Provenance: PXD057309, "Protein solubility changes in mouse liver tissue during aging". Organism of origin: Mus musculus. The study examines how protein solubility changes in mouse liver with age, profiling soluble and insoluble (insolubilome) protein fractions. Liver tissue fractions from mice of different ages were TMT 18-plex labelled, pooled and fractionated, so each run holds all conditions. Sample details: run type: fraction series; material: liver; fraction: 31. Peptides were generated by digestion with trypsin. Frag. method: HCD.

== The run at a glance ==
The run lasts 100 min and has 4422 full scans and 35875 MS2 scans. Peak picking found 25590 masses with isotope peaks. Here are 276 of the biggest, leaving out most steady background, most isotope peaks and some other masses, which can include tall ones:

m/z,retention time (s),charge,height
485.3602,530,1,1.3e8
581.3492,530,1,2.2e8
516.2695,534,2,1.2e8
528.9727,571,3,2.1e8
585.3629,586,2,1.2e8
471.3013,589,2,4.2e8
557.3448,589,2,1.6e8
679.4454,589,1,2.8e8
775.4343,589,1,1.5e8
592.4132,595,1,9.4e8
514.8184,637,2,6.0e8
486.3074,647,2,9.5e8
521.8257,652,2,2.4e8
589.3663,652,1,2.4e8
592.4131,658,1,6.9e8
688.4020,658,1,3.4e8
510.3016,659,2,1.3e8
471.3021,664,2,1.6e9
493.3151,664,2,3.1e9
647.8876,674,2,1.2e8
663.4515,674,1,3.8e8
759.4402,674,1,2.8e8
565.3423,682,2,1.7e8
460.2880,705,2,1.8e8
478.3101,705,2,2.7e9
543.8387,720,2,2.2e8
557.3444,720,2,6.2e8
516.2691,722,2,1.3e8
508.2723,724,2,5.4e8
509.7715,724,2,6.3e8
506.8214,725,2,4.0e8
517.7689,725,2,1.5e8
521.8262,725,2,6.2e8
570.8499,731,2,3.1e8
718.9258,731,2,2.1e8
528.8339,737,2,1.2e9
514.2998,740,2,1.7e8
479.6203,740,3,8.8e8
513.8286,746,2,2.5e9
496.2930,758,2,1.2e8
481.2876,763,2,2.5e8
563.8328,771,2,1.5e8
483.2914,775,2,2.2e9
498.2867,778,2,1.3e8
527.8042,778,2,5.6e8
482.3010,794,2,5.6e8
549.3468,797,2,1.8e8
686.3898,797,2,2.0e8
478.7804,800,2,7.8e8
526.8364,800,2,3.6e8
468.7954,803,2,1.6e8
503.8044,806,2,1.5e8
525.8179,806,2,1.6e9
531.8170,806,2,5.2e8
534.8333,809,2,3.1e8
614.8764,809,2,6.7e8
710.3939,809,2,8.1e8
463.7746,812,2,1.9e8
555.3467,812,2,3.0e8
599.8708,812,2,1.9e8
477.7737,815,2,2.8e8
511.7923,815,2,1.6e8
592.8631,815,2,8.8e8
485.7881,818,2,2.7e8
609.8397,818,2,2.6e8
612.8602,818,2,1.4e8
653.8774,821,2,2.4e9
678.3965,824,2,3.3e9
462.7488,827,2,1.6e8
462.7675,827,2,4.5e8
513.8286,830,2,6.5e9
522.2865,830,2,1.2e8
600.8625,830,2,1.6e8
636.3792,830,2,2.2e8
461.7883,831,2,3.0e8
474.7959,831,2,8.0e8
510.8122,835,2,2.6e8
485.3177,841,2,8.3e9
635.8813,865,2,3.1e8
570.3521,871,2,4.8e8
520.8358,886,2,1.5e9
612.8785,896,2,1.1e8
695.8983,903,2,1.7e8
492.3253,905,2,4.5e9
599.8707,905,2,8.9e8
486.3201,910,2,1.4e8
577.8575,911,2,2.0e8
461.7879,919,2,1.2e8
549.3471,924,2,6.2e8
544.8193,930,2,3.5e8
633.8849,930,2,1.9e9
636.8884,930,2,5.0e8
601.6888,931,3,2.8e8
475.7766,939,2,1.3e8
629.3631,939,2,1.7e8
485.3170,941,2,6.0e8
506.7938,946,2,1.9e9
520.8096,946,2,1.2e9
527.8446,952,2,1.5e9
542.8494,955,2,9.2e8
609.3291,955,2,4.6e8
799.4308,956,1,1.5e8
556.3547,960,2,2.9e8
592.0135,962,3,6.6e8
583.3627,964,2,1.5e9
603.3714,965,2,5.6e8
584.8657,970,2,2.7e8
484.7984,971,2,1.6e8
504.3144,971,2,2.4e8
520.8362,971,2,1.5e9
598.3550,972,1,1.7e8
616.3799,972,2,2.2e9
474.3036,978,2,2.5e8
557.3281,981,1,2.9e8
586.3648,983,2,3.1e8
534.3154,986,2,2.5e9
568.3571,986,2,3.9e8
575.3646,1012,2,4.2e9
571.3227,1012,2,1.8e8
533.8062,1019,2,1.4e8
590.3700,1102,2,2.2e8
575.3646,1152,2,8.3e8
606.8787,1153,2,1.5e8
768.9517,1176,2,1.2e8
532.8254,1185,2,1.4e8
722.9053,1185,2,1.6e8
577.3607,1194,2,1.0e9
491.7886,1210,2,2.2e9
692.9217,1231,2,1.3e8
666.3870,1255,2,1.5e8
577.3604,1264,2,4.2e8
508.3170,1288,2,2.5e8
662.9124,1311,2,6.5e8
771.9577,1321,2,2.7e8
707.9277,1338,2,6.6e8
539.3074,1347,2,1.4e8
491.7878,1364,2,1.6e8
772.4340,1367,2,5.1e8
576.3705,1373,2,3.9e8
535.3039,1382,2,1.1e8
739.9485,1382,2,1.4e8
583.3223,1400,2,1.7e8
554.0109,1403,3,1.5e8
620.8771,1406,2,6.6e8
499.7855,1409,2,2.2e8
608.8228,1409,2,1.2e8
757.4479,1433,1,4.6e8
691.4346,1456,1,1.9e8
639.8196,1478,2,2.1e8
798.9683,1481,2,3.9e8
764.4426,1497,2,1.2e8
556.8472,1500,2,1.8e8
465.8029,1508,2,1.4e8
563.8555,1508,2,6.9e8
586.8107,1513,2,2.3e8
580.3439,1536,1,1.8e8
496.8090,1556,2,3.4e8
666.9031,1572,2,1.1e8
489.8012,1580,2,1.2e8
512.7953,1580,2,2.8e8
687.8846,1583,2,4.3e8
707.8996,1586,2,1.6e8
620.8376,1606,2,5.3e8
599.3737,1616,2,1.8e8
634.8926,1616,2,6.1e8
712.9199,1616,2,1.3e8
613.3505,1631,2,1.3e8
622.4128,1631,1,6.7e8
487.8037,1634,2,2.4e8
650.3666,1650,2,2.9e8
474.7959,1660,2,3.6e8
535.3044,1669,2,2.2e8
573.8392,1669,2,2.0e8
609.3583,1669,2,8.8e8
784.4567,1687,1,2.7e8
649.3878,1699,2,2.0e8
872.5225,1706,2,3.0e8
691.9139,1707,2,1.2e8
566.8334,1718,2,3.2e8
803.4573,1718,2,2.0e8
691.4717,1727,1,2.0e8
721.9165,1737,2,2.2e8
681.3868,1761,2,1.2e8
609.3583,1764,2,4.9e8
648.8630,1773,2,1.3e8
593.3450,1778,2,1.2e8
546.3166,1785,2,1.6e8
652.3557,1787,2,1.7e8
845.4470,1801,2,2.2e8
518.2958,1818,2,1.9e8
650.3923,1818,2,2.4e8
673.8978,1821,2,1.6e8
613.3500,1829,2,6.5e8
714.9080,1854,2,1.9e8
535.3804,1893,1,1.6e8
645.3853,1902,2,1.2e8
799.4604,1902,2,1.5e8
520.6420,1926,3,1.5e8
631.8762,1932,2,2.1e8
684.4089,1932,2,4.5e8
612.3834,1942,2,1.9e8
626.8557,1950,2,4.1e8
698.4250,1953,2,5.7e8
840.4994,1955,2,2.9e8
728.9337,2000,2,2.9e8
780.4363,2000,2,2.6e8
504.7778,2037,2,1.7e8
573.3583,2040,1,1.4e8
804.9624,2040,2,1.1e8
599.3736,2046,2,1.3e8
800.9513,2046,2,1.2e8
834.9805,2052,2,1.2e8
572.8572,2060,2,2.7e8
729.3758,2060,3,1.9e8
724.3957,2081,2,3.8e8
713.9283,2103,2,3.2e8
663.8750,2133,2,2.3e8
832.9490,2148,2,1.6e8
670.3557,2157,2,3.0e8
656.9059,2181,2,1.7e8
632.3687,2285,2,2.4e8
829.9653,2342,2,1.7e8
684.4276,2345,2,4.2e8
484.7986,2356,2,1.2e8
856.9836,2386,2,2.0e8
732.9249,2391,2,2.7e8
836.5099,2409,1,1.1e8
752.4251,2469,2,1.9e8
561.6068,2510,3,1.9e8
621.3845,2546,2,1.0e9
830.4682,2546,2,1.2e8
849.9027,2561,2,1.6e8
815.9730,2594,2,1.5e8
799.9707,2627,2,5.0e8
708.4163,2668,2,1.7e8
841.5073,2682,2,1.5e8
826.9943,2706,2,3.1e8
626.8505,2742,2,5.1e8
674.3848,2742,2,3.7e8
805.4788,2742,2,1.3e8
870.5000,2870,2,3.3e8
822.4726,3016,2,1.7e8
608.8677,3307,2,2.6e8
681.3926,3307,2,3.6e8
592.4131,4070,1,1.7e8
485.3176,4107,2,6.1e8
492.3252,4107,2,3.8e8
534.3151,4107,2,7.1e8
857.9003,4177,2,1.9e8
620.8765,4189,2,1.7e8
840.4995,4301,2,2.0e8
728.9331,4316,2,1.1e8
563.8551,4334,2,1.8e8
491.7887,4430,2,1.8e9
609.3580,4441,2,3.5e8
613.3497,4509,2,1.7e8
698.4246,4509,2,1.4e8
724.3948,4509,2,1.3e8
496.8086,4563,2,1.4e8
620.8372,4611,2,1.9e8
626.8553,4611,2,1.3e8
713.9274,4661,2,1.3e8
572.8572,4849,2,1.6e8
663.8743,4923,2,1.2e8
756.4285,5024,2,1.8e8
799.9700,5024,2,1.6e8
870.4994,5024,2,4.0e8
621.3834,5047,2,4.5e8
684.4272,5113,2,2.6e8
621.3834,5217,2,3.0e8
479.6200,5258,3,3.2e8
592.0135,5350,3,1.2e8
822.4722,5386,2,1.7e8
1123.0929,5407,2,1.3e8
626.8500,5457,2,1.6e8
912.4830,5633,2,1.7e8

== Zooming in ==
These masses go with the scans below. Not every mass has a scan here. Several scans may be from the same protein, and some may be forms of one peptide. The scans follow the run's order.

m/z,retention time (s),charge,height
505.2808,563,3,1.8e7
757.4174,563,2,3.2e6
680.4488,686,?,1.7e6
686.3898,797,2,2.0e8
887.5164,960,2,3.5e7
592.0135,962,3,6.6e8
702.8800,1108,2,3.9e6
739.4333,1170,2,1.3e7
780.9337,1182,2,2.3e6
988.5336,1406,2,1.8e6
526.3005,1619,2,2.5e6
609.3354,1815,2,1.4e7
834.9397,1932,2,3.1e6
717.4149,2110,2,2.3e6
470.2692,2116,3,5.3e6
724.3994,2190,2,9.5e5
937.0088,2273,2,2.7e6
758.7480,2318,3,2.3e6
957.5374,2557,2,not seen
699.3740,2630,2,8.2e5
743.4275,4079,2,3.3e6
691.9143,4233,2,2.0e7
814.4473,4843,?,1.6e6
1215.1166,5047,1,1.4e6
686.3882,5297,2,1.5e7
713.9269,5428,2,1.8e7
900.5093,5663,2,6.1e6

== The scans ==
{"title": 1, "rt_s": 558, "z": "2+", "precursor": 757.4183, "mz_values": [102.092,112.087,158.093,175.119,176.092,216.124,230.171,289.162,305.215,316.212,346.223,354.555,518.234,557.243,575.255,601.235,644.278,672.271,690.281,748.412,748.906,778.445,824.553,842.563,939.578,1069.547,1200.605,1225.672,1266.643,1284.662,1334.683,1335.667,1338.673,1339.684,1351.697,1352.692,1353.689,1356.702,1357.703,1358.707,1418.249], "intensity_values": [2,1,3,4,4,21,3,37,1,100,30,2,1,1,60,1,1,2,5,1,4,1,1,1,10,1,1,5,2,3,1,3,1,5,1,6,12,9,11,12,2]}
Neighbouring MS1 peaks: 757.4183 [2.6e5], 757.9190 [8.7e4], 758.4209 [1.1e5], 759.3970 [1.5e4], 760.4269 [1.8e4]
Leading candidate: [TMTpro]-SK[TMTpro]DGGGDGGR (confidence 99%)
From: Threonine--tRNA ligase 1, cytoplasmic (Tars1, Q9D0R2)
Identified fragments: 112.087 Imm-R-NH3, 158.093 y1-NH3, 175.119 y1, 289.162 y3, 305.215 tag ion, 518.234 y6, 557.243 y7-H2O, 575.255 y7, 672.271 y8-H2O, 690.281 y8, 748.412 precursor-H2O^2, 748.906 precursor-NH3^2, 824.553 b2, 939.578 b3, 1225.672 b7

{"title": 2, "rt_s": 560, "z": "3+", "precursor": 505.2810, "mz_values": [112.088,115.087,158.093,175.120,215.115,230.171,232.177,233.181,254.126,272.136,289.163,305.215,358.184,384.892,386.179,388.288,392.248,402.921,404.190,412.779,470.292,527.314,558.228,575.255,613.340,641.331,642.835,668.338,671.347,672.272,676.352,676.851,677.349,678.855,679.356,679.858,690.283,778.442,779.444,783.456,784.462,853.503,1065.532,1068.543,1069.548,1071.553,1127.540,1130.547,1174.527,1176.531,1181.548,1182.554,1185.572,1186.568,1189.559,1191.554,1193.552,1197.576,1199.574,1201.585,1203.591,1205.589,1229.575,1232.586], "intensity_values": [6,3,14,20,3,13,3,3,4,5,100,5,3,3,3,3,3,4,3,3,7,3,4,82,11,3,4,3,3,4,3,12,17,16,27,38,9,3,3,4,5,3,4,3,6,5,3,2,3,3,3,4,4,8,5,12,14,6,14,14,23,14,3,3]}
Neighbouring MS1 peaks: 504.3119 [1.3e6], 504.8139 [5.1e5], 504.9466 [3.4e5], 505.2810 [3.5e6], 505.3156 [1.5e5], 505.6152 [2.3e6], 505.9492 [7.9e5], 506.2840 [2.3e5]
The same neutral mass as scan 1, at another charge and at about the same time. Shared peaks include that scan's y1, y3, y7 and y8.
Leading candidate: [TMTpro]-SK[TMTpro]DGGGDGGR (confidence 99%)
From: Threonine--tRNA ligase 1, cytoplasmic (Tars1, Q9D0R2)
Identified fragments: 112.088 Imm-R-NH3, 158.093 y1-NH3, 175.120 y1, 215.115 y2-NH3, 272.136 y3-NH3, 289.163 y3, 305.215 tag ion, 386.179 y4-H2O, 392.248 b1, 404.190 y4, 412.779 b2^2, 470.292 b3^2, 527.314 b5^2, 558.228 y7-NH3, 575.255 y7, 613.340 b7^2, 672.272 y8-H2O, 690.283 y8

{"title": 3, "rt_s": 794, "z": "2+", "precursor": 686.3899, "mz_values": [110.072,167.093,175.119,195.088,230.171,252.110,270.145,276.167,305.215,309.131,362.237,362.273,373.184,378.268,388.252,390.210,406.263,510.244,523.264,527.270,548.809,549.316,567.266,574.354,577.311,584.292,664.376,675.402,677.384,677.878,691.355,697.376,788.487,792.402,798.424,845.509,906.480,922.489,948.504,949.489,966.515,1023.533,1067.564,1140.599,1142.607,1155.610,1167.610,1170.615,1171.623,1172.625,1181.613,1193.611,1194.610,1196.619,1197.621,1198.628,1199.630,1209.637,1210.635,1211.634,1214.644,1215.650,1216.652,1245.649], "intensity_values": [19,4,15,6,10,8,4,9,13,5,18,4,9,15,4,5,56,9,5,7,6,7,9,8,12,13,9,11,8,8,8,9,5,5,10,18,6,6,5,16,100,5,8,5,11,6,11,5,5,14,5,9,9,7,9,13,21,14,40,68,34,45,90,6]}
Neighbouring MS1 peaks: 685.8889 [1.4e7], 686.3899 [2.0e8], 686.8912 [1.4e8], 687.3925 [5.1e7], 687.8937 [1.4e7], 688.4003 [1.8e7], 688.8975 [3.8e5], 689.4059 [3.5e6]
Leading candidate: [TMTpro]-TPATLGHNTR (confidence 99%)
From: UDP-glucuronosyltransferase 2B17 (Ugt2b17, P17717)
Identified fragments: 110.072 Imm-H, 175.119 y1, 270.145 PAT internal, 276.167 y2, 305.215 tag ion, 309.131 GHN internal, 373.184 y3-NH3, 378.268 a1, 390.210 y3, 406.263 b1, 510.244 y4-NH3, 527.270 y4, 548.809 b8^2, 567.266 y5-NH3, 574.354 b3, 577.311 PATLGH internal, 584.292 y5, 675.402 b4, 677.384 precursor-H2O^2, 677.878 precursor-NH3^2, 697.376 y6, 788.487 b5, 798.424 y7, 845.509 b6, 948.504 y9-H2O, 949.489 y9-NH3, 966.515 y9

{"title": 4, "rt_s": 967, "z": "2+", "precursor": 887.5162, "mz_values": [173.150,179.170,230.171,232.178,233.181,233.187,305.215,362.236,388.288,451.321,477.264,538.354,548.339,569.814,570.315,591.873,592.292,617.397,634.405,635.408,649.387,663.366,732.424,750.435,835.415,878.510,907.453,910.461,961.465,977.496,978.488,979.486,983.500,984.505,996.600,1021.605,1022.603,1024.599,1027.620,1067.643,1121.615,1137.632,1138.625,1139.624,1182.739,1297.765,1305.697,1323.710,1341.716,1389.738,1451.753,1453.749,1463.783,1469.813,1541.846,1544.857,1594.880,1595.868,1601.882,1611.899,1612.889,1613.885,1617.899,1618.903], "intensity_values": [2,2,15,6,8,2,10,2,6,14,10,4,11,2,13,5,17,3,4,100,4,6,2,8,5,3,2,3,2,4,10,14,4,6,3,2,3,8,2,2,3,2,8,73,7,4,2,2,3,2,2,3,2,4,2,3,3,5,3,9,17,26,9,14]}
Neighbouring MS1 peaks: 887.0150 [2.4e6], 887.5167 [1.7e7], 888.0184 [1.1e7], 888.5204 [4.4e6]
Leading candidate: [TMTpro]-GDDK[TMTpro]DPSK[TMTpro] (confidence 99%)
From: Cytochrome b5 type B (Cyb5b, Q9CQX2)
Identified fragments: 305.215 tag ion, 362.236 b1, 451.321 y1, 477.264 b2, 538.354 y2, 548.339 DK[TMTpro] internal, 570.315 b5^2, 591.873 y5^2, 592.292 b3, 617.397 y3-H2O, 635.408 y3, 649.387 y6^2, 663.366 DDK[TMTpro] internal, 732.424 y4-H2O, 750.435 y4, 878.510 precursor-H2O^2, 996.600 a4, 1024.599 b4, 1121.615 b5-H2O, 1139.624 b5, 1182.739 y5, 1297.765 y6, 1305.697 b7-H2O, 1323.710 b7

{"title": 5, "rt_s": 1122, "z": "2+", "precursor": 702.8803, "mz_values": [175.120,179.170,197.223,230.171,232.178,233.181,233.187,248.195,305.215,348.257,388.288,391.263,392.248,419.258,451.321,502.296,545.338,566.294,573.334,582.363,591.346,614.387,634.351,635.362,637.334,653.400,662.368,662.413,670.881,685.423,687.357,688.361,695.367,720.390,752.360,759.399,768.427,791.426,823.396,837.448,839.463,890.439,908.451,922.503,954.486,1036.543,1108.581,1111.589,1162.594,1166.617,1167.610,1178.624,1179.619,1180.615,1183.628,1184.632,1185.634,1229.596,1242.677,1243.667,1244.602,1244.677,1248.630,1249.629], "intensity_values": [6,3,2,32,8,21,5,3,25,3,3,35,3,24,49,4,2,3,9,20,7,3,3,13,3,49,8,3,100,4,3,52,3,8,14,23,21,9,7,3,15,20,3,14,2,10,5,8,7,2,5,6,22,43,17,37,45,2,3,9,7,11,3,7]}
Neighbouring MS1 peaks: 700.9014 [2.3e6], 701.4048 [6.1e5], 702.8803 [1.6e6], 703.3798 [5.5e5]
Leading candidate: [TMTpro]-NM[Oxidation]ADAMK[TMTpro] (confidence 99%)
From: ATP-citrate synthase (Acly, Q91V92)
Identified fragments: 305.215 tag ion, 391.263 a1, 419.258 b1, 451.321 y1, 502.296 b2-CH4SO, 566.294 b2, 573.334 b3-CH4SO, 582.363 y2, 637.334 b3, 653.400 y3, 670.881 precursor-CH4SO^2, 688.361 b4-CH4SO, 752.360 b4, 759.399 b5-CH4SO, 768.427 y4, 823.396 b5, 839.463 y5, 890.439 b6-CH4SO, 922.503 y6-CH4SO

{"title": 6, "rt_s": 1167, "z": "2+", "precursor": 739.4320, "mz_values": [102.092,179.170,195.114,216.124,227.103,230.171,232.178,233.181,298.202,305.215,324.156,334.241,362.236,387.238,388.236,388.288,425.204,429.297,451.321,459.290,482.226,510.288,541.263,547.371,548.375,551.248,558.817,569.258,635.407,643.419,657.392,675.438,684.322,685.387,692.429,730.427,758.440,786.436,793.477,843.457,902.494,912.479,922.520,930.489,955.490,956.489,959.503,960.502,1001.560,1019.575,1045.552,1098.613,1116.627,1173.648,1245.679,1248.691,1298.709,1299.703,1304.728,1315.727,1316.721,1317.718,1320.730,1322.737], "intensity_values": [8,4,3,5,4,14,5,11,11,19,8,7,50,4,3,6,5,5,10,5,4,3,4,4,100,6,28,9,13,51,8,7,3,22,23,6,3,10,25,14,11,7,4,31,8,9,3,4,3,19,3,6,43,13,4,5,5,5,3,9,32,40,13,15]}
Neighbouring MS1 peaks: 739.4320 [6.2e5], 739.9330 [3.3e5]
Leading candidate: [TMTpro]-GPPETGSPK[TMTpro] (confidence 99%)
From: Ankyrin-1 (Ank1, Q02357)
Identified fragments: 195.114 PP internal, 227.103 PE internal, 305.215 tag ion, 324.156 PPE internal, 334.241 a1, 362.236 b1, 388.236 y5-H2O^2, 425.204 PPET internal, 451.321 y1, 459.290 b2, 482.226 PPETG internal, 510.288 y7^2, 548.375 y2, 558.817 y8^2, 569.258 PPETGS internal, 635.407 y3, 657.392 a4, 685.387 b4, 692.429 y4, 730.427 precursor-H2O^2, 758.440 a5, 786.436 b5, 793.477 y5, 843.457 b6, 902.494 a7, 912.479 b7-H2O, 922.520 y6, 930.489 b7, 1001.560 y7-H2O, 1019.575 y7, 1098.613 y8-H2O, 1116.627 y8

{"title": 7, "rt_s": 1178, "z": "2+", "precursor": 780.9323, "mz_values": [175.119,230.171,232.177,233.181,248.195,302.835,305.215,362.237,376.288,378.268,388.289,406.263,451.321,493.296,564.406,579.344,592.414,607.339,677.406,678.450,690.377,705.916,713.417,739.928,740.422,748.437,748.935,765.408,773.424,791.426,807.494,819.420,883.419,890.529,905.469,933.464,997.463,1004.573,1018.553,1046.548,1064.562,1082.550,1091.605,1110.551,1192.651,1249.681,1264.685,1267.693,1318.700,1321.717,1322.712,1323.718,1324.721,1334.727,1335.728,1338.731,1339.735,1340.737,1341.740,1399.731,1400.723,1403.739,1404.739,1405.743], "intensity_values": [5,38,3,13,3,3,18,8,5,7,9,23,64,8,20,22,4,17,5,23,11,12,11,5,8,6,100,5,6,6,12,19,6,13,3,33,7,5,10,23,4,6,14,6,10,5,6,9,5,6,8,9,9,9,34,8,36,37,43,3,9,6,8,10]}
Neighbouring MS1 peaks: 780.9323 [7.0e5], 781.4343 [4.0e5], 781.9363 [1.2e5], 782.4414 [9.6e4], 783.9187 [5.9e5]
Leading candidate: [TMTpro]-TSNM[Oxidation]ENIK[TMTpro] (confidence 99%)
From: Histamine N-methyltransferase (Hnmt, Q91VF2)
Identified fragments: 305.215 tag ion, 378.268 a1, 406.263 b1, 451.321 y1, 493.296 b2, 564.406 y2, 579.344 a3, 607.339 b3, 678.450 y3, 690.377 b4-CH4SO, 748.935 precursor-CH4SO^2, 807.494 y4, 819.420 b5-CH4SO, 883.419 b5, 890.529 y5-CH4SO, 933.464 b6-CH4SO, 997.463 b6, 1004.573 y6-CH4SO, 1046.548 b7-CH4SO, 1082.550 a7, 1091.605 y7-CH4SO, 1110.551 b7

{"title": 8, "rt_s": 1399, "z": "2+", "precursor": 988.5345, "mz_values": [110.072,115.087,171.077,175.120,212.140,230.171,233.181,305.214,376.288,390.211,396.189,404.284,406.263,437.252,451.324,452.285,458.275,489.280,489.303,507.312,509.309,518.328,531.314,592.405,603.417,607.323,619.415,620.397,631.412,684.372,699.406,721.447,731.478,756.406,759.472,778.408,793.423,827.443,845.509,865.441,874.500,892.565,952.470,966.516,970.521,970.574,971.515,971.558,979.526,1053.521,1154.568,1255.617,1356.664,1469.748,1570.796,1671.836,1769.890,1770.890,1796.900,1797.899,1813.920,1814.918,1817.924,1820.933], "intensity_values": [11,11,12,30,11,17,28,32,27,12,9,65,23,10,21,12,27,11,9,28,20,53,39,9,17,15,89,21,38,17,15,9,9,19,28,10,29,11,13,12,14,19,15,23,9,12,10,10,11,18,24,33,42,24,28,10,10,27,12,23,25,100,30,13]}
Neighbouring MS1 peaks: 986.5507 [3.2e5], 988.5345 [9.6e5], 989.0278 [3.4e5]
Leading candidate: [TMTpro]-TTITTTTSSSTTVGSAR (confidence 99%)
From: Myeloid-associated differentiation marker (Myadm, O35682)
Identified fragments: 175.120 y1, 305.214 tag ion, 390.211 y4, 406.263 b1, 489.280 y5, 489.303 b2-H2O, 507.312 b2, 592.405 a3, 620.397 b3, 721.447 b4, 778.408 y8, 865.441 y9, 952.470 y10, 979.526 precursor-H2O^2, 1053.521 y11, 1154.568 y12, 1255.617 y13, 1356.664 y14, 1469.748 y15, 1570.796 y16

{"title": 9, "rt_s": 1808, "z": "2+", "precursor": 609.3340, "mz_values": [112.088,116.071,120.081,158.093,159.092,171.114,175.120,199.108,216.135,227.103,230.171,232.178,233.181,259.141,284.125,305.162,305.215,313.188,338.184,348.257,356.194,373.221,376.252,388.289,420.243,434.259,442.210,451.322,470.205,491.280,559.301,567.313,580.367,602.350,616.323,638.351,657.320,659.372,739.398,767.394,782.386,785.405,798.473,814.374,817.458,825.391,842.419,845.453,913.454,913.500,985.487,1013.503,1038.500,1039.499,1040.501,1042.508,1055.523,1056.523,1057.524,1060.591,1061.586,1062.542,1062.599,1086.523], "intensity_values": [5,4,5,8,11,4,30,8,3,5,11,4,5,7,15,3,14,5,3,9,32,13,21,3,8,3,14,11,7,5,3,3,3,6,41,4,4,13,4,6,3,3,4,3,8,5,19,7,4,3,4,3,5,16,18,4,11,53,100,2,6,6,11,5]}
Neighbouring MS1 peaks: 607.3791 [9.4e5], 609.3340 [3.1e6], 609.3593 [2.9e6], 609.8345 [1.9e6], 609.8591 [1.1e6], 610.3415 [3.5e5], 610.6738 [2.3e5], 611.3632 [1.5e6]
Leading candidate: [TMTpro]-APEGWPTR (confidence 95%)
From: ATP-binding cassette sub-family C member 3 (Abcc3, B2RX12)
Identified fragments: 112.088 Imm-R-NH3, 158.093 y1-NH3, 159.092 Imm-W, 175.120 y1, 259.141 y2-NH3, 284.125 PEG internal, 305.215 tag ion, 348.257 a1, 356.194 y3-NH3, 373.221 y3, 376.252 b1, 442.210 GWPT internal, 470.205 PEGW internal, 559.301 y4, 602.350 b3, 616.323 y5, 659.372 b4, 817.458 a5, 825.391 y7-NH3, 842.419 y7, 845.453 b5

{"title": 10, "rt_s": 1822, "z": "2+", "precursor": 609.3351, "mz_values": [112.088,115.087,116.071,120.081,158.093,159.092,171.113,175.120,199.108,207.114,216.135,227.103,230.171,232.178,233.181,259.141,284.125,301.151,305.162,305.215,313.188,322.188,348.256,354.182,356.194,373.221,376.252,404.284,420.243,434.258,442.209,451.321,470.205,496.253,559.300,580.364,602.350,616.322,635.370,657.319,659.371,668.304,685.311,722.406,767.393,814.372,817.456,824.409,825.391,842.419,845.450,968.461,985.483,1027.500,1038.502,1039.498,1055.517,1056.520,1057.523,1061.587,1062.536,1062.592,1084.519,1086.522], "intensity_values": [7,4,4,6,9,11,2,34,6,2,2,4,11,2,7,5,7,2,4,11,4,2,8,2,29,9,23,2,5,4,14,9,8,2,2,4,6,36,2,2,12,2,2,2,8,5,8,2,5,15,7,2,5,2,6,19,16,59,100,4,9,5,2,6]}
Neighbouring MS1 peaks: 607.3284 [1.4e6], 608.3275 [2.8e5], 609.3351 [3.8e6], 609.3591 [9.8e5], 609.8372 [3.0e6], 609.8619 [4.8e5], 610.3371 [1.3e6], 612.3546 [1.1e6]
The same precursor as scan 9 and at about the same time. Shared peaks include scan 9's b3, b4, b5, y1, y3, y4, y5 and y7.
Leading candidate: [TMTpro]-APEGWPTR (confidence 98%)
From: ATP-binding cassette sub-family C member 3 (Abcc3, B2RX12)
Identified fragments: 112.088 Imm-R-NH3, 158.093 y1-NH3, 159.092 Imm-W, 175.120 y1, 259.141 y2-NH3, 284.125 PEG internal, 305.215 tag ion, 348.256 a1, 356.194 y3-NH3, 373.221 y3, 376.252 b1, 442.209 GWPT internal, 470.205 PEGW internal, 559.300 y4, 602.350 b3, 616.322 y5, 659.371 b4, 668.304 PEGWPT internal, 817.456 a5, 824.409 y7-H2O, 825.391 y7-NH3, 842.419 y7, 845.450 b5
Another precursor seems to contribute: [TMTpro]-VGSSSSSFR [z=2] - 322.188 y2, 496.253 y4, 635.370 b4, 722.406 b5, 814.372 y8

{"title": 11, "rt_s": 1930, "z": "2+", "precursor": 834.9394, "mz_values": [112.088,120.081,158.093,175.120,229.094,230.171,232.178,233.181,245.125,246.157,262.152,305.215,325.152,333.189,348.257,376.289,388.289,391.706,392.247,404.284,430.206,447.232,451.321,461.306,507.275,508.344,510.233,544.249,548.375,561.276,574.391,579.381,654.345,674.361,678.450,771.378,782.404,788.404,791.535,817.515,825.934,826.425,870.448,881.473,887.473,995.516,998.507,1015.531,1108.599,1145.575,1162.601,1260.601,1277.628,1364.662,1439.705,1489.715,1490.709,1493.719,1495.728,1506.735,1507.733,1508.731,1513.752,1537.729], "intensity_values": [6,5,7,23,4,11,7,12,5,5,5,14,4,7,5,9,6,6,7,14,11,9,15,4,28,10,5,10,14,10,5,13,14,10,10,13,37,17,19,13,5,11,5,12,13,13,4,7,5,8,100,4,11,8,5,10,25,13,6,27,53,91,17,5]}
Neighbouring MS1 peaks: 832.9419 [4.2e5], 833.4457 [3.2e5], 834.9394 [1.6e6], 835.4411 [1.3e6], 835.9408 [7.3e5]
Leading candidate: [TMTpro]-SDFQVNLNNASR (confidence 99%)
From: Catenin delta-1 (Ctnnd1, P30999)
Identified fragments: 112.088 Imm-R-NH3, 120.081 Imm-F, 158.093 y1-NH3, 175.120 y1, 229.094 NN internal, 245.125 y2-NH3, 262.152 y2, 305.215 tag ion, 333.189 y3, 392.247 b1, 430.206 y4-NH3, 447.232 y4, 507.275 b2, 544.249 y5-NH3, 561.276 y5, 654.345 b3, 674.361 y6, 771.378 y7-NH3, 782.404 b4, 788.404 y7, 825.934 precursor-H2O^2, 826.425 precursor-NH3^2, 870.448 y8-NH3, 881.473 b5, 887.473 y8, 995.516 b6, 998.507 y9-NH3, 1015.531 y9, 1108.599 b7, 1145.575 y10-NH3, 1162.601 y10, 1260.601 y11-NH3, 1277.628 y11

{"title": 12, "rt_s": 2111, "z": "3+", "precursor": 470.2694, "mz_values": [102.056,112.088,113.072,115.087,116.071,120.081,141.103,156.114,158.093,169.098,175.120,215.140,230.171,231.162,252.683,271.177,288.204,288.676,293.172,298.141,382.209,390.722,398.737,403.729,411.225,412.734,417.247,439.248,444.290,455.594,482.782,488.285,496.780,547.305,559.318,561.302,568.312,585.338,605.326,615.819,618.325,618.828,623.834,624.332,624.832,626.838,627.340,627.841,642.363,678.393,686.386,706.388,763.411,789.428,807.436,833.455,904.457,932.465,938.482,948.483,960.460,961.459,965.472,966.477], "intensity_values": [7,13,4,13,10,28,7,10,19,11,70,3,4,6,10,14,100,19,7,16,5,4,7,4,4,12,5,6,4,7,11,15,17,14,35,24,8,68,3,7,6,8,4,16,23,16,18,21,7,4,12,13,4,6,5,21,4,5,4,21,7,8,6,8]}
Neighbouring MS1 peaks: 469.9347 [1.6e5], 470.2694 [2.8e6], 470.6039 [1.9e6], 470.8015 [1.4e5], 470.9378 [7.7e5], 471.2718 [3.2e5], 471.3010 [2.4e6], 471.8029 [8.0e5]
Leading candidate: [TMTpro]-RDFTPAELR (confidence 99%)
From: Membrane-associated progesterone receptor component 1 (Pgrmc1, O55022)
Identified fragments: 102.056 Imm-E, 112.088 Imm-R-NH3, 120.081 Imm-F, 141.103 PA-CO internal, 158.093 y1-NH3, 169.098 PA internal, 175.120 y1, 231.162 b1^2, 271.177 y2-NH3, 288.204 y2, 288.676 b2^2, 293.172 y5^2, 298.141 PAE internal, 403.729 b4-H2O^2, 411.225 PAEL internal, 412.734 b4^2, 417.247 y3, 488.285 y4, 496.780 b6^2, 559.318 b2-NH3, 561.302 b7^2, 568.312 y5-NH3, 585.338 y5, 686.386 y6, 706.388 b3-NH3, 807.436 b4-NH3, 833.455 y7, 948.483 y8

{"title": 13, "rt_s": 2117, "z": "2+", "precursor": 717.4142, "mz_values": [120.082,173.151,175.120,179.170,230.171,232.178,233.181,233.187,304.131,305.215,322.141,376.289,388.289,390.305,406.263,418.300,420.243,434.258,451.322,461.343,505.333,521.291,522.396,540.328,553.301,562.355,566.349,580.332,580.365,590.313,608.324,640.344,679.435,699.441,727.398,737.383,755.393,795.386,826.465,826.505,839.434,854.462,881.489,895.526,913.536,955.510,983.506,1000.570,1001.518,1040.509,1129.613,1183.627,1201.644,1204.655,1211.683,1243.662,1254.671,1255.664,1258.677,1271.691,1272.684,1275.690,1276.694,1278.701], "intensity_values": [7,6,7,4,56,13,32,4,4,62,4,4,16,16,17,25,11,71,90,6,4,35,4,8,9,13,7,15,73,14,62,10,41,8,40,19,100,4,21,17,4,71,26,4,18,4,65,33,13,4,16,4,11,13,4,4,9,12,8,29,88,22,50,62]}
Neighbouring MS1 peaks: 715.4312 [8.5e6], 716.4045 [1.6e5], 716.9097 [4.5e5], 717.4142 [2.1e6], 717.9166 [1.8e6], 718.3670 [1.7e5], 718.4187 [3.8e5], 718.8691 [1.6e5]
Leading candidate: [TMTpro]-ESSFVEK[TMTpro] (confidence 99%)
From: NADPH--cytochrome P450 reductase (Por, P37040)
Identified fragments: 120.082 Imm-F, 304.131 SSF-H2O internal, 305.215 tag ion, 322.141 SSF internal, 406.263 a1, 434.258 b1, 451.322 y1, 521.291 b2, 562.355 y2-H2O, 580.332 a3, 580.365 y2, 590.313 b3-H2O, 608.324 b3, 679.435 y3, 727.398 a4, 737.383 b4-H2O, 755.393 b4, 826.465 a5, 826.505 y4, 854.462 b5, 895.526 y5-H2O, 913.536 y5, 955.510 a6, 983.506 b6, 1000.570 y6

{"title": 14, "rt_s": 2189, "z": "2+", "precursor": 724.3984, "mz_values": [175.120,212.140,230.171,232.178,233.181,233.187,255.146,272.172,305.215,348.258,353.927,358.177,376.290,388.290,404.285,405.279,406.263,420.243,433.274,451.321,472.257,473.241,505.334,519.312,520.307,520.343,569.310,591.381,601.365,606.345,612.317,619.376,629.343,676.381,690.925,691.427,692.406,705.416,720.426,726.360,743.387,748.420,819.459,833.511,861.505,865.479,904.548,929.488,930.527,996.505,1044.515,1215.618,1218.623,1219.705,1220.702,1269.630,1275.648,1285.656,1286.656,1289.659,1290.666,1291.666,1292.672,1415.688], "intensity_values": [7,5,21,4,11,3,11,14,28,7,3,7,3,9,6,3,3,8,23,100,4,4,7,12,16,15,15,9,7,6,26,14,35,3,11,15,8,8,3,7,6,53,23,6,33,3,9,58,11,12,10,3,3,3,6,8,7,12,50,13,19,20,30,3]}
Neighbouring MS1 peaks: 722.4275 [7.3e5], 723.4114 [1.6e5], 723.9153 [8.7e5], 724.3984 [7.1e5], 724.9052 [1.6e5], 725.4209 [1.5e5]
Leading candidate: [TMTpro]-VDSVNPPYPR (confidence 99%)
From: Vitronectin (Vtn, P29788)
Identified fragments: 175.120 y1, 255.146 y2-NH3, 272.172 y2, 305.215 tag ion, 358.177 PPY internal, 376.290 a1, 404.285 b1, 519.312 b2, 606.345 b3, 612.317 y5-NH3, 629.343 y5, 705.416 b4, 726.360 y6-NH3, 743.387 y6, 819.459 b5, 929.488 y8, 1044.515 y9

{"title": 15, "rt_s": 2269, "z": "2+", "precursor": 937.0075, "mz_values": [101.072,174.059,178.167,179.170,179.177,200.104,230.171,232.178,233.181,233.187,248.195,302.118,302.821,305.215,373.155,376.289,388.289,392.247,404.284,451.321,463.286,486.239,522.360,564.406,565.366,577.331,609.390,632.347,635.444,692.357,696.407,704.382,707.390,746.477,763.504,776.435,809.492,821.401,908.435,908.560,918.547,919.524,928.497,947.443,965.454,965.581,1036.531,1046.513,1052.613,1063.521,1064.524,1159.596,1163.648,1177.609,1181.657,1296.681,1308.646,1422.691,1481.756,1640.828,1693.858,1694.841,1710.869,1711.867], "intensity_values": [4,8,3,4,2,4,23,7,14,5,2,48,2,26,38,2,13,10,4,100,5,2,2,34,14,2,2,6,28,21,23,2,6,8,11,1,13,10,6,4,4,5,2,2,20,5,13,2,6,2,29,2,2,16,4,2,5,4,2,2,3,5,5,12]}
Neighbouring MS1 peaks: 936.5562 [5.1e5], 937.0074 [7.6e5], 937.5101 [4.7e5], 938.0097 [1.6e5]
Leading candidate: [TMTpro]-SANDESGVIMNK[TMTpro] (confidence 99%)
From: Retinoic acid early-inducible protein 1-alpha (Raet1a, O08602) (or a close relative)
Identified fragments: 305.215 tag ion, 392.247 b1, 451.321 y1, 463.286 b2, 565.366 y2, 577.331 b3, 692.357 b4, 696.407 y3, 809.492 y4, 821.401 b5, 908.435 b6, 908.560 y5, 928.497 precursor-NH3^2, 947.443 b7-H2O, 965.454 b7, 965.581 y6, 1036.531 a8, 1046.513 b8-H2O, 1052.613 y7, 1064.524 b8, 1159.596 b9-H2O, 1163.648 y8-H2O, 1177.609 b9, 1181.657 y8, 1296.681 y9, 1308.646 b10, 1422.691 b11, 1481.756 y11

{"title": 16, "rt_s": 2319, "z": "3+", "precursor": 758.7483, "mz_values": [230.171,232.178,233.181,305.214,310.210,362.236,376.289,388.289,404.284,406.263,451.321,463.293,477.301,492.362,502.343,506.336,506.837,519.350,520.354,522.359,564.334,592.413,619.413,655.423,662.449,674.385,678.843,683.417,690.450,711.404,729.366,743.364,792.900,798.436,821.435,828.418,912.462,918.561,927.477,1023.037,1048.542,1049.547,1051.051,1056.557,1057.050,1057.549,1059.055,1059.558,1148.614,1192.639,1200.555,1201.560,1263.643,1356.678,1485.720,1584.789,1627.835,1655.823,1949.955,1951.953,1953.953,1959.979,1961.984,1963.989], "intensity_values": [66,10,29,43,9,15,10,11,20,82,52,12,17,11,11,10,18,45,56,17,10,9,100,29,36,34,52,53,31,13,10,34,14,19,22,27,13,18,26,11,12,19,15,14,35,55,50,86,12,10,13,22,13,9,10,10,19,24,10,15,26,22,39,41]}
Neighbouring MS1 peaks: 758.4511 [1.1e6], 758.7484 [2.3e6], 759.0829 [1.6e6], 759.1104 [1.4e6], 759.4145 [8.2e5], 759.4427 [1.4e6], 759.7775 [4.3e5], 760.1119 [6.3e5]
Leading candidate: [TMTpro]-TASFSESRADEVAPAK[TMTpro] (confidence 99%)
From: ATP-citrate synthase (Acly, Q91V92)
Identified fragments: 305.214 tag ion, 310.210 y3^2, 406.263 b1, 451.321 y1, 477.301 b2, 522.359 y2, 564.334 b3, 619.413 y3, 674.385 y10^2, 678.843 b10^2, 690.450 y4, 711.404 b4, 743.364 b11^2, 792.900 b12^2, 798.436 b5, 828.418 b13^2, 912.462 b15^2, 918.561 y6, 927.477 b6, 1356.678 b10, 1485.720 b11, 1584.789 b12, 1627.835 a13, 1655.823 b13

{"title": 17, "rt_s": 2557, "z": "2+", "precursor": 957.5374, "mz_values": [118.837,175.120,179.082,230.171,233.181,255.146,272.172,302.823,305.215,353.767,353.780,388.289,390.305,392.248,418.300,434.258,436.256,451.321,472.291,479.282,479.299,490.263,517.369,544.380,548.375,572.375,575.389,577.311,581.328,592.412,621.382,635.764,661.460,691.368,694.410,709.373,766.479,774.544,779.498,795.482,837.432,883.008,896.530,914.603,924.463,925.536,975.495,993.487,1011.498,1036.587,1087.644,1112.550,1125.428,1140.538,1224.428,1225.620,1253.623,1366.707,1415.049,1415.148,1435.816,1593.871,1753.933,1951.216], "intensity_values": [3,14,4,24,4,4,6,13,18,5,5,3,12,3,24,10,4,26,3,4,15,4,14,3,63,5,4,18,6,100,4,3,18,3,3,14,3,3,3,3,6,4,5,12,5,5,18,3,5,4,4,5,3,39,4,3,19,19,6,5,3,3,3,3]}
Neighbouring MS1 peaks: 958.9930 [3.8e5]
Leading candidate: [TMTpro]-SSTEQSSEILPK[TMTpro] (confidence 90%)
From: Rab proteins geranylgeranyltransferase component A 1 (Chm, Q9QXG2)
Identified fragments: 305.215 tag ion, 392.248 b1, 451.321 y1, 479.282 b2, 548.375 y2, 661.460 y3, 691.368 b4-H2O, 709.373 b4, 774.544 y4, 837.432 b5, 924.463 b6, 993.487 b7-H2O, 1011.498 b7, 1112.550 a8, 1140.538 b8, 1225.620 a9, 1253.623 b9, 1366.707 b10, 1435.816 y10

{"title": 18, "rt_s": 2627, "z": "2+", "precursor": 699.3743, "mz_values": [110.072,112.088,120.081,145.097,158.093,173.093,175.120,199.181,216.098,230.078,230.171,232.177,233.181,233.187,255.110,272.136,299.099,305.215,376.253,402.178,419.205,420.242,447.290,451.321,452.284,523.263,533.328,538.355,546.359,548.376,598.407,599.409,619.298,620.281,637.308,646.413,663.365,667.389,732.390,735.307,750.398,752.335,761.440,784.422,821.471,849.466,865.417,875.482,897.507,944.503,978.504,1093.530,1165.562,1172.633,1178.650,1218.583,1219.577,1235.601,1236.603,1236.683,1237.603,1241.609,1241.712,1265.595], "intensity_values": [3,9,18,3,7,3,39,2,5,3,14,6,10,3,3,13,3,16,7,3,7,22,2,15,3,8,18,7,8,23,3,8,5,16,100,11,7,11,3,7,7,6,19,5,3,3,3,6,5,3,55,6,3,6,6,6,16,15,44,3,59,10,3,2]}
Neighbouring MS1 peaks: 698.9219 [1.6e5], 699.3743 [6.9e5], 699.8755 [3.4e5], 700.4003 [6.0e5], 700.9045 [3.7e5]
Leading candidate: [TMTpro]-DLIDNSFNR (confidence 99%)
From: pre-rRNA 2'-O-ribose RNA methyltransferase FTSJ3 (Ftsj3, Q9DBE9)
Identified fragments: 112.088 Imm-R-NH3, 120.081 Imm-F, 158.093 y1-NH3, 175.120 y1, 230.078 DN internal, 272.136 y2-NH3, 305.215 tag ion, 419.205 y3-NH3, 420.242 b1, 523.263 y4, 533.328 b2, 619.298 y5-H2O, 620.281 y5-NH3, 637.308 y5, 646.413 b3, 735.307 y6-NH3, 752.335 y6, 761.440 b4, 865.417 y7, 875.482 b5, 944.503 b6-H2O, 978.504 y8

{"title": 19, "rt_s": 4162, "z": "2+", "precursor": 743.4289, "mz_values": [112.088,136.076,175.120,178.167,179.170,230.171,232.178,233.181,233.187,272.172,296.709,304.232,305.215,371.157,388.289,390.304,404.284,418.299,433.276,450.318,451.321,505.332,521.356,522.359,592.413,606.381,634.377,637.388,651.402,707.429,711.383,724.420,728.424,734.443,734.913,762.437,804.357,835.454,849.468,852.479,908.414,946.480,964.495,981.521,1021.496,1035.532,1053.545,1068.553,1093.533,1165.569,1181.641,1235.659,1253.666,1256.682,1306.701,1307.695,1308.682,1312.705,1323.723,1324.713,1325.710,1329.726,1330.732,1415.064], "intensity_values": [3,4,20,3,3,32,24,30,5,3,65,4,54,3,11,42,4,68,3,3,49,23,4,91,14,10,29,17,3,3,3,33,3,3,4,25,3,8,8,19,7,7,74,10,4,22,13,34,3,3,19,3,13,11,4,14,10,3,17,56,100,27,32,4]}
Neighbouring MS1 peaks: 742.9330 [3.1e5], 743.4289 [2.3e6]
Leading candidate: [TMTpro]-ISEQSDAK[TMTpro] (confidence 99%)
From: ATP synthase F(1) complex subunit alpha, mitochondrial (Atp5f1a, Q03265)
Identified fragments: 305.215 tag ion, 390.304 a1, 418.299 b1, 451.321 y1, 505.332 b2, 522.359 y2, 606.381 a3, 634.377 b3, 637.388 y3, 724.420 y4, 734.443 a4, 734.913 precursor-NH3^2, 762.437 b4, 835.454 y5-NH3, 849.468 b5, 852.479 y5, 946.480 b6-H2O, 964.495 b6, 981.521 y6, 1035.532 b7, 1068.553 y7

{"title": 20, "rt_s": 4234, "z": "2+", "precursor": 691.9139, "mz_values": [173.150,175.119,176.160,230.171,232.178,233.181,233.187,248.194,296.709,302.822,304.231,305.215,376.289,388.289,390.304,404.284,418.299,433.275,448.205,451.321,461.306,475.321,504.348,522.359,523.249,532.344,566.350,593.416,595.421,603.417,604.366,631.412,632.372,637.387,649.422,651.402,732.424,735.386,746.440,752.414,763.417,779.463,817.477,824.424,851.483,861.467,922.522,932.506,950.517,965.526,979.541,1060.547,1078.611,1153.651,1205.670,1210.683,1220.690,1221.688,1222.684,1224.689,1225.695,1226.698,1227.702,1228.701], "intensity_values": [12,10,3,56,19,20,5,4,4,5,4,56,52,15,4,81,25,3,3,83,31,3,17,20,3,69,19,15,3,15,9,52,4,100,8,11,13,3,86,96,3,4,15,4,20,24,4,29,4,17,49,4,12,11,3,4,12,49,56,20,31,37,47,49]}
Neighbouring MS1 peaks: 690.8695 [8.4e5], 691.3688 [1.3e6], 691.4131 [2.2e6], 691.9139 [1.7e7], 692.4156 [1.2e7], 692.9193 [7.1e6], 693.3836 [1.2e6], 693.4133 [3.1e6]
Leading candidate: [TMTpro]-LGEQEAK[TMTpro] (confidence 99%)
From: Importin subunit alpha-5 (Kpna1, Q60960)
Identified fragments: 305.215 tag ion, 390.304 a1, 418.299 b1, 451.321 y1, 475.321 b2, 504.348 y2-H2O, 522.359 y2, 604.366 b3, 651.402 y3, 732.424 b4, 779.463 y4, 861.467 b5, 932.506 b6, 965.526 y6

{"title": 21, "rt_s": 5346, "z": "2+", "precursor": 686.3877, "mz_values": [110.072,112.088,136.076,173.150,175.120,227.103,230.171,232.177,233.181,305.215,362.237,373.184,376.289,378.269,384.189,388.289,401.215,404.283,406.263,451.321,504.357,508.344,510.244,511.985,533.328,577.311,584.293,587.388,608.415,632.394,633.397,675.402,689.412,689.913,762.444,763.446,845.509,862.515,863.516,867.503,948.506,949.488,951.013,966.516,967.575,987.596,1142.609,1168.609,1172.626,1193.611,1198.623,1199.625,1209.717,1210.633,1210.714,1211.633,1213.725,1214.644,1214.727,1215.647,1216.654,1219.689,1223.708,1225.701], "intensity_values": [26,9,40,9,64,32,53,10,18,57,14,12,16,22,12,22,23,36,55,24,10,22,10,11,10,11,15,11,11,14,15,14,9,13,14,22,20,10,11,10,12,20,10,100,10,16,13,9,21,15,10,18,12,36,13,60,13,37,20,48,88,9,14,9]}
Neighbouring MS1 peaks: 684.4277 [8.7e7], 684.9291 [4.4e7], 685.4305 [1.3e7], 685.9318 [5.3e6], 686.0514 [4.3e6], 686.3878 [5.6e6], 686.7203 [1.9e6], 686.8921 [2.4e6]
The same precursor as scan 3, but 76 min later. Shared peaks include that scan's b1, b4, b6, y1, y5 and y9.
Leading candidate: [TMTpro]-TPATLGHNTR (confidence 99%)
From: UDP-glucuronosyltransferase 2B17 (Ugt2b17, P17717)
Identified fragments: 110.072 Imm-H, 112.088 Imm-R-NH3, 175.120 y1, 305.215 tag ion, 373.184 y3-NH3, 378.269 a1, 406.263 b1, 510.244 y4-NH3, 577.311 PATLGH internal, 584.293 y5, 675.402 b4, 845.509 b6, 948.506 y9-H2O, 949.488 y9-NH3, 966.516 y9

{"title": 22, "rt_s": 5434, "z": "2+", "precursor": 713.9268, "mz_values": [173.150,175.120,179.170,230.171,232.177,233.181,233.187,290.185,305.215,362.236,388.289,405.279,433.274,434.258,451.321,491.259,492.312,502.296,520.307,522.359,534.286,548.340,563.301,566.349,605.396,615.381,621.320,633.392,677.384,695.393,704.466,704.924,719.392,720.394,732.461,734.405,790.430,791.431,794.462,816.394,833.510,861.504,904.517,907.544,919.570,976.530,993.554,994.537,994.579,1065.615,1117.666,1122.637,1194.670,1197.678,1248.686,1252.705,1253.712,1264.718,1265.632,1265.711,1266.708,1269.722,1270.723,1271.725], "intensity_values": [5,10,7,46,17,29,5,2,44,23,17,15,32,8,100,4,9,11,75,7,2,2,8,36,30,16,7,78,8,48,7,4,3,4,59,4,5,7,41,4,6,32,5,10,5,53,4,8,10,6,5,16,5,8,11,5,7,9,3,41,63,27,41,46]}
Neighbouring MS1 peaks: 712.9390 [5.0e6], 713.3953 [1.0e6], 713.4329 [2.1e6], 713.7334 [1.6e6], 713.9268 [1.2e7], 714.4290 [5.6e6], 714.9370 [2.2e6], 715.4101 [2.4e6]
Leading candidate: [TMTpro]-GASIVEDK[TMTpro] (confidence 99%)
From: Glutamate dehydrogenase 1, mitochondrial (Glud1, P26443)
Identified fragments: 305.215 tag ion, 362.236 b1, 405.279 a2, 433.274 b2, 451.321 y1, 492.312 a3, 502.296 b3-H2O, 520.307 b3, 548.340 y2-H2O, 566.349 y2, 605.396 a4, 615.381 b4-H2O, 633.392 b4, 677.384 y3-H2O, 695.393 y3, 704.466 a5, 704.924 precursor-H2O^2, 732.461 b5, 794.462 y4, 833.510 a6, 861.504 b6, 907.544 y5, 976.530 b7, 994.579 y6, 1065.615 y7

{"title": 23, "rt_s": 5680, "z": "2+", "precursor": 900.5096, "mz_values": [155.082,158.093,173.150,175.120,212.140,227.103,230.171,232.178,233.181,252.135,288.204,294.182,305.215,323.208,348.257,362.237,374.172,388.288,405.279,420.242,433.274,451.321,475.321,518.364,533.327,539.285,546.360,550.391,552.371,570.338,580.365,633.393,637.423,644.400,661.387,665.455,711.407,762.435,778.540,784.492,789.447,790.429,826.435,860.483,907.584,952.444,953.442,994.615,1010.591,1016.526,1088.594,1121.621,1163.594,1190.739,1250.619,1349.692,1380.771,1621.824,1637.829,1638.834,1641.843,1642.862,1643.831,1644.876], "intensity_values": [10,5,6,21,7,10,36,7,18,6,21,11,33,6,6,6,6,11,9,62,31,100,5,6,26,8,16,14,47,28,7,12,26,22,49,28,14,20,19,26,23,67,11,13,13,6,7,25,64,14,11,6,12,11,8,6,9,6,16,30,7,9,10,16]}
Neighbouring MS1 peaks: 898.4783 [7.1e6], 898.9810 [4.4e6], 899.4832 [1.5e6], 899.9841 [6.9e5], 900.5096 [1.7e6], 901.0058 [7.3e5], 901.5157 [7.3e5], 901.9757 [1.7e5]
Leading candidate: [TMTpro]-DLQEPEFSVK[TMTpro] (confidence 99%)
From: Histamine N-methyltransferase (Hnmt, Q91VF2)
Identified fragments: 227.103 EP internal, 305.215 tag ion, 374.172 PEF internal, 420.242 b1, 451.321 y1, 533.327 b2, 550.391 y2, 633.393 a3, 637.423 y3, 661.387 b3, 762.435 a4, 784.492 y4, 790.429 b4, 1010.591 y6, 1016.526 b6, 1121.621 y7-H2O, 1163.594 b7, 1250.619 b8, 1349.692 b9, 1380.771 y9

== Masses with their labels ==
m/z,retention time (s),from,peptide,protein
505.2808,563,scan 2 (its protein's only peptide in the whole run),[TMTpro]-SK[TMTpro]DGGGDGGR,Tars1 (rests on one peptide)
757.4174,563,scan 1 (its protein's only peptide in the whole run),[TMTpro]-SK[TMTpro]DGGGDGGR,Tars1 (rests on one peptide)
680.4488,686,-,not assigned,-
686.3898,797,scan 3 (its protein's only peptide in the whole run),[TMTpro]-TPATLGHNTR,Ugt2b17 (rests on one peptide)
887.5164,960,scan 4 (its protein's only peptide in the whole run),[TMTpro]-GDDK[TMTpro]DPSK[TMTpro],Cyb5b (rests on one peptide)
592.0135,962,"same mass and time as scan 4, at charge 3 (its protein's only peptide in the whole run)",[TMTpro]-GDDK[TMTpro]DPSK[TMTpro],Cyb5b (rests on one peptide)
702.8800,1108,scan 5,[TMTpro]-NM[Oxidation]ADAMK[TMTpro],Acly
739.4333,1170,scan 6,[TMTpro]-GPPETGSPK[TMTpro],Ank1
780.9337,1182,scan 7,[TMTpro]-TSNM[Oxidation]ENIK[TMTpro],Hnmt
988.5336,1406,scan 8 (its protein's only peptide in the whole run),[TMTpro]-TTITTTTSSSTTVGSAR,Myadm (rests on one peptide)
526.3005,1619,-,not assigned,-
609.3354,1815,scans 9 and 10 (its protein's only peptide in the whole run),[TMTpro]-APEGWPTR,Abcc3 (rests on one peptide)
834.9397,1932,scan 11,[TMTpro]-SDFQVNLNNASR,Ctnnd1
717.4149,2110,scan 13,[TMTpro]-ESSFVEK[TMTpro],Por
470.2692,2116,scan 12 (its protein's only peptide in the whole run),[TMTpro]-RDFTPAELR,Pgrmc1 (rests on one peptide)
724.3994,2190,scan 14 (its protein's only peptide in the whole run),[TMTpro]-VDSVNPPYPR,Vtn (rests on one peptide)
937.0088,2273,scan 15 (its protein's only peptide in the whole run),[TMTpro]-SANDESGVIMNK[TMTpro],Raet1a (or a close relative) (rests on one peptide)
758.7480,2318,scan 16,[TMTpro]-TASFSESRADEVAPAK[TMTpro],Acly
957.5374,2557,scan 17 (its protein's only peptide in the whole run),[TMTpro]-SSTEQSSEILPK[TMTpro],Chm (rests on one peptide)
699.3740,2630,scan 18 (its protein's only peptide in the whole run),[TMTpro]-DLIDNSFNR,Ftsj3 (rests on one peptide)
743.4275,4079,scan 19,[TMTpro]-ISEQSDAK[TMTpro],Atp5f1a
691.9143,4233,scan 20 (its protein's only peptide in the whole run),[TMTpro]-LGEQEAK[TMTpro],Kpna1 (rests on one peptide)
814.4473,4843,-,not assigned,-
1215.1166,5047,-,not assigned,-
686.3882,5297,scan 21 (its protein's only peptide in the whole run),[TMTpro]-TPATLGHNTR,Ugt2b17 (rests on one peptide)
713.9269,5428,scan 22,[TMTpro]-GASIVEDK[TMTpro],Glud1
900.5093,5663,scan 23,[TMTpro]-DLQEPEFSVK[TMTpro],Hnmt

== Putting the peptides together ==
- Scans 5 and 16: 2 peptides of ATP-citrate synthase (Acly, Q91V92). These scans cover residues 453-468 and 545-551 of its 1091 residues.
- Scans 7 and 23: 2 peptides of Histamine N-methyltransferase (Hnmt, Q91VF2). These scans cover residues 105-112 and 266-275 of its 295 residues.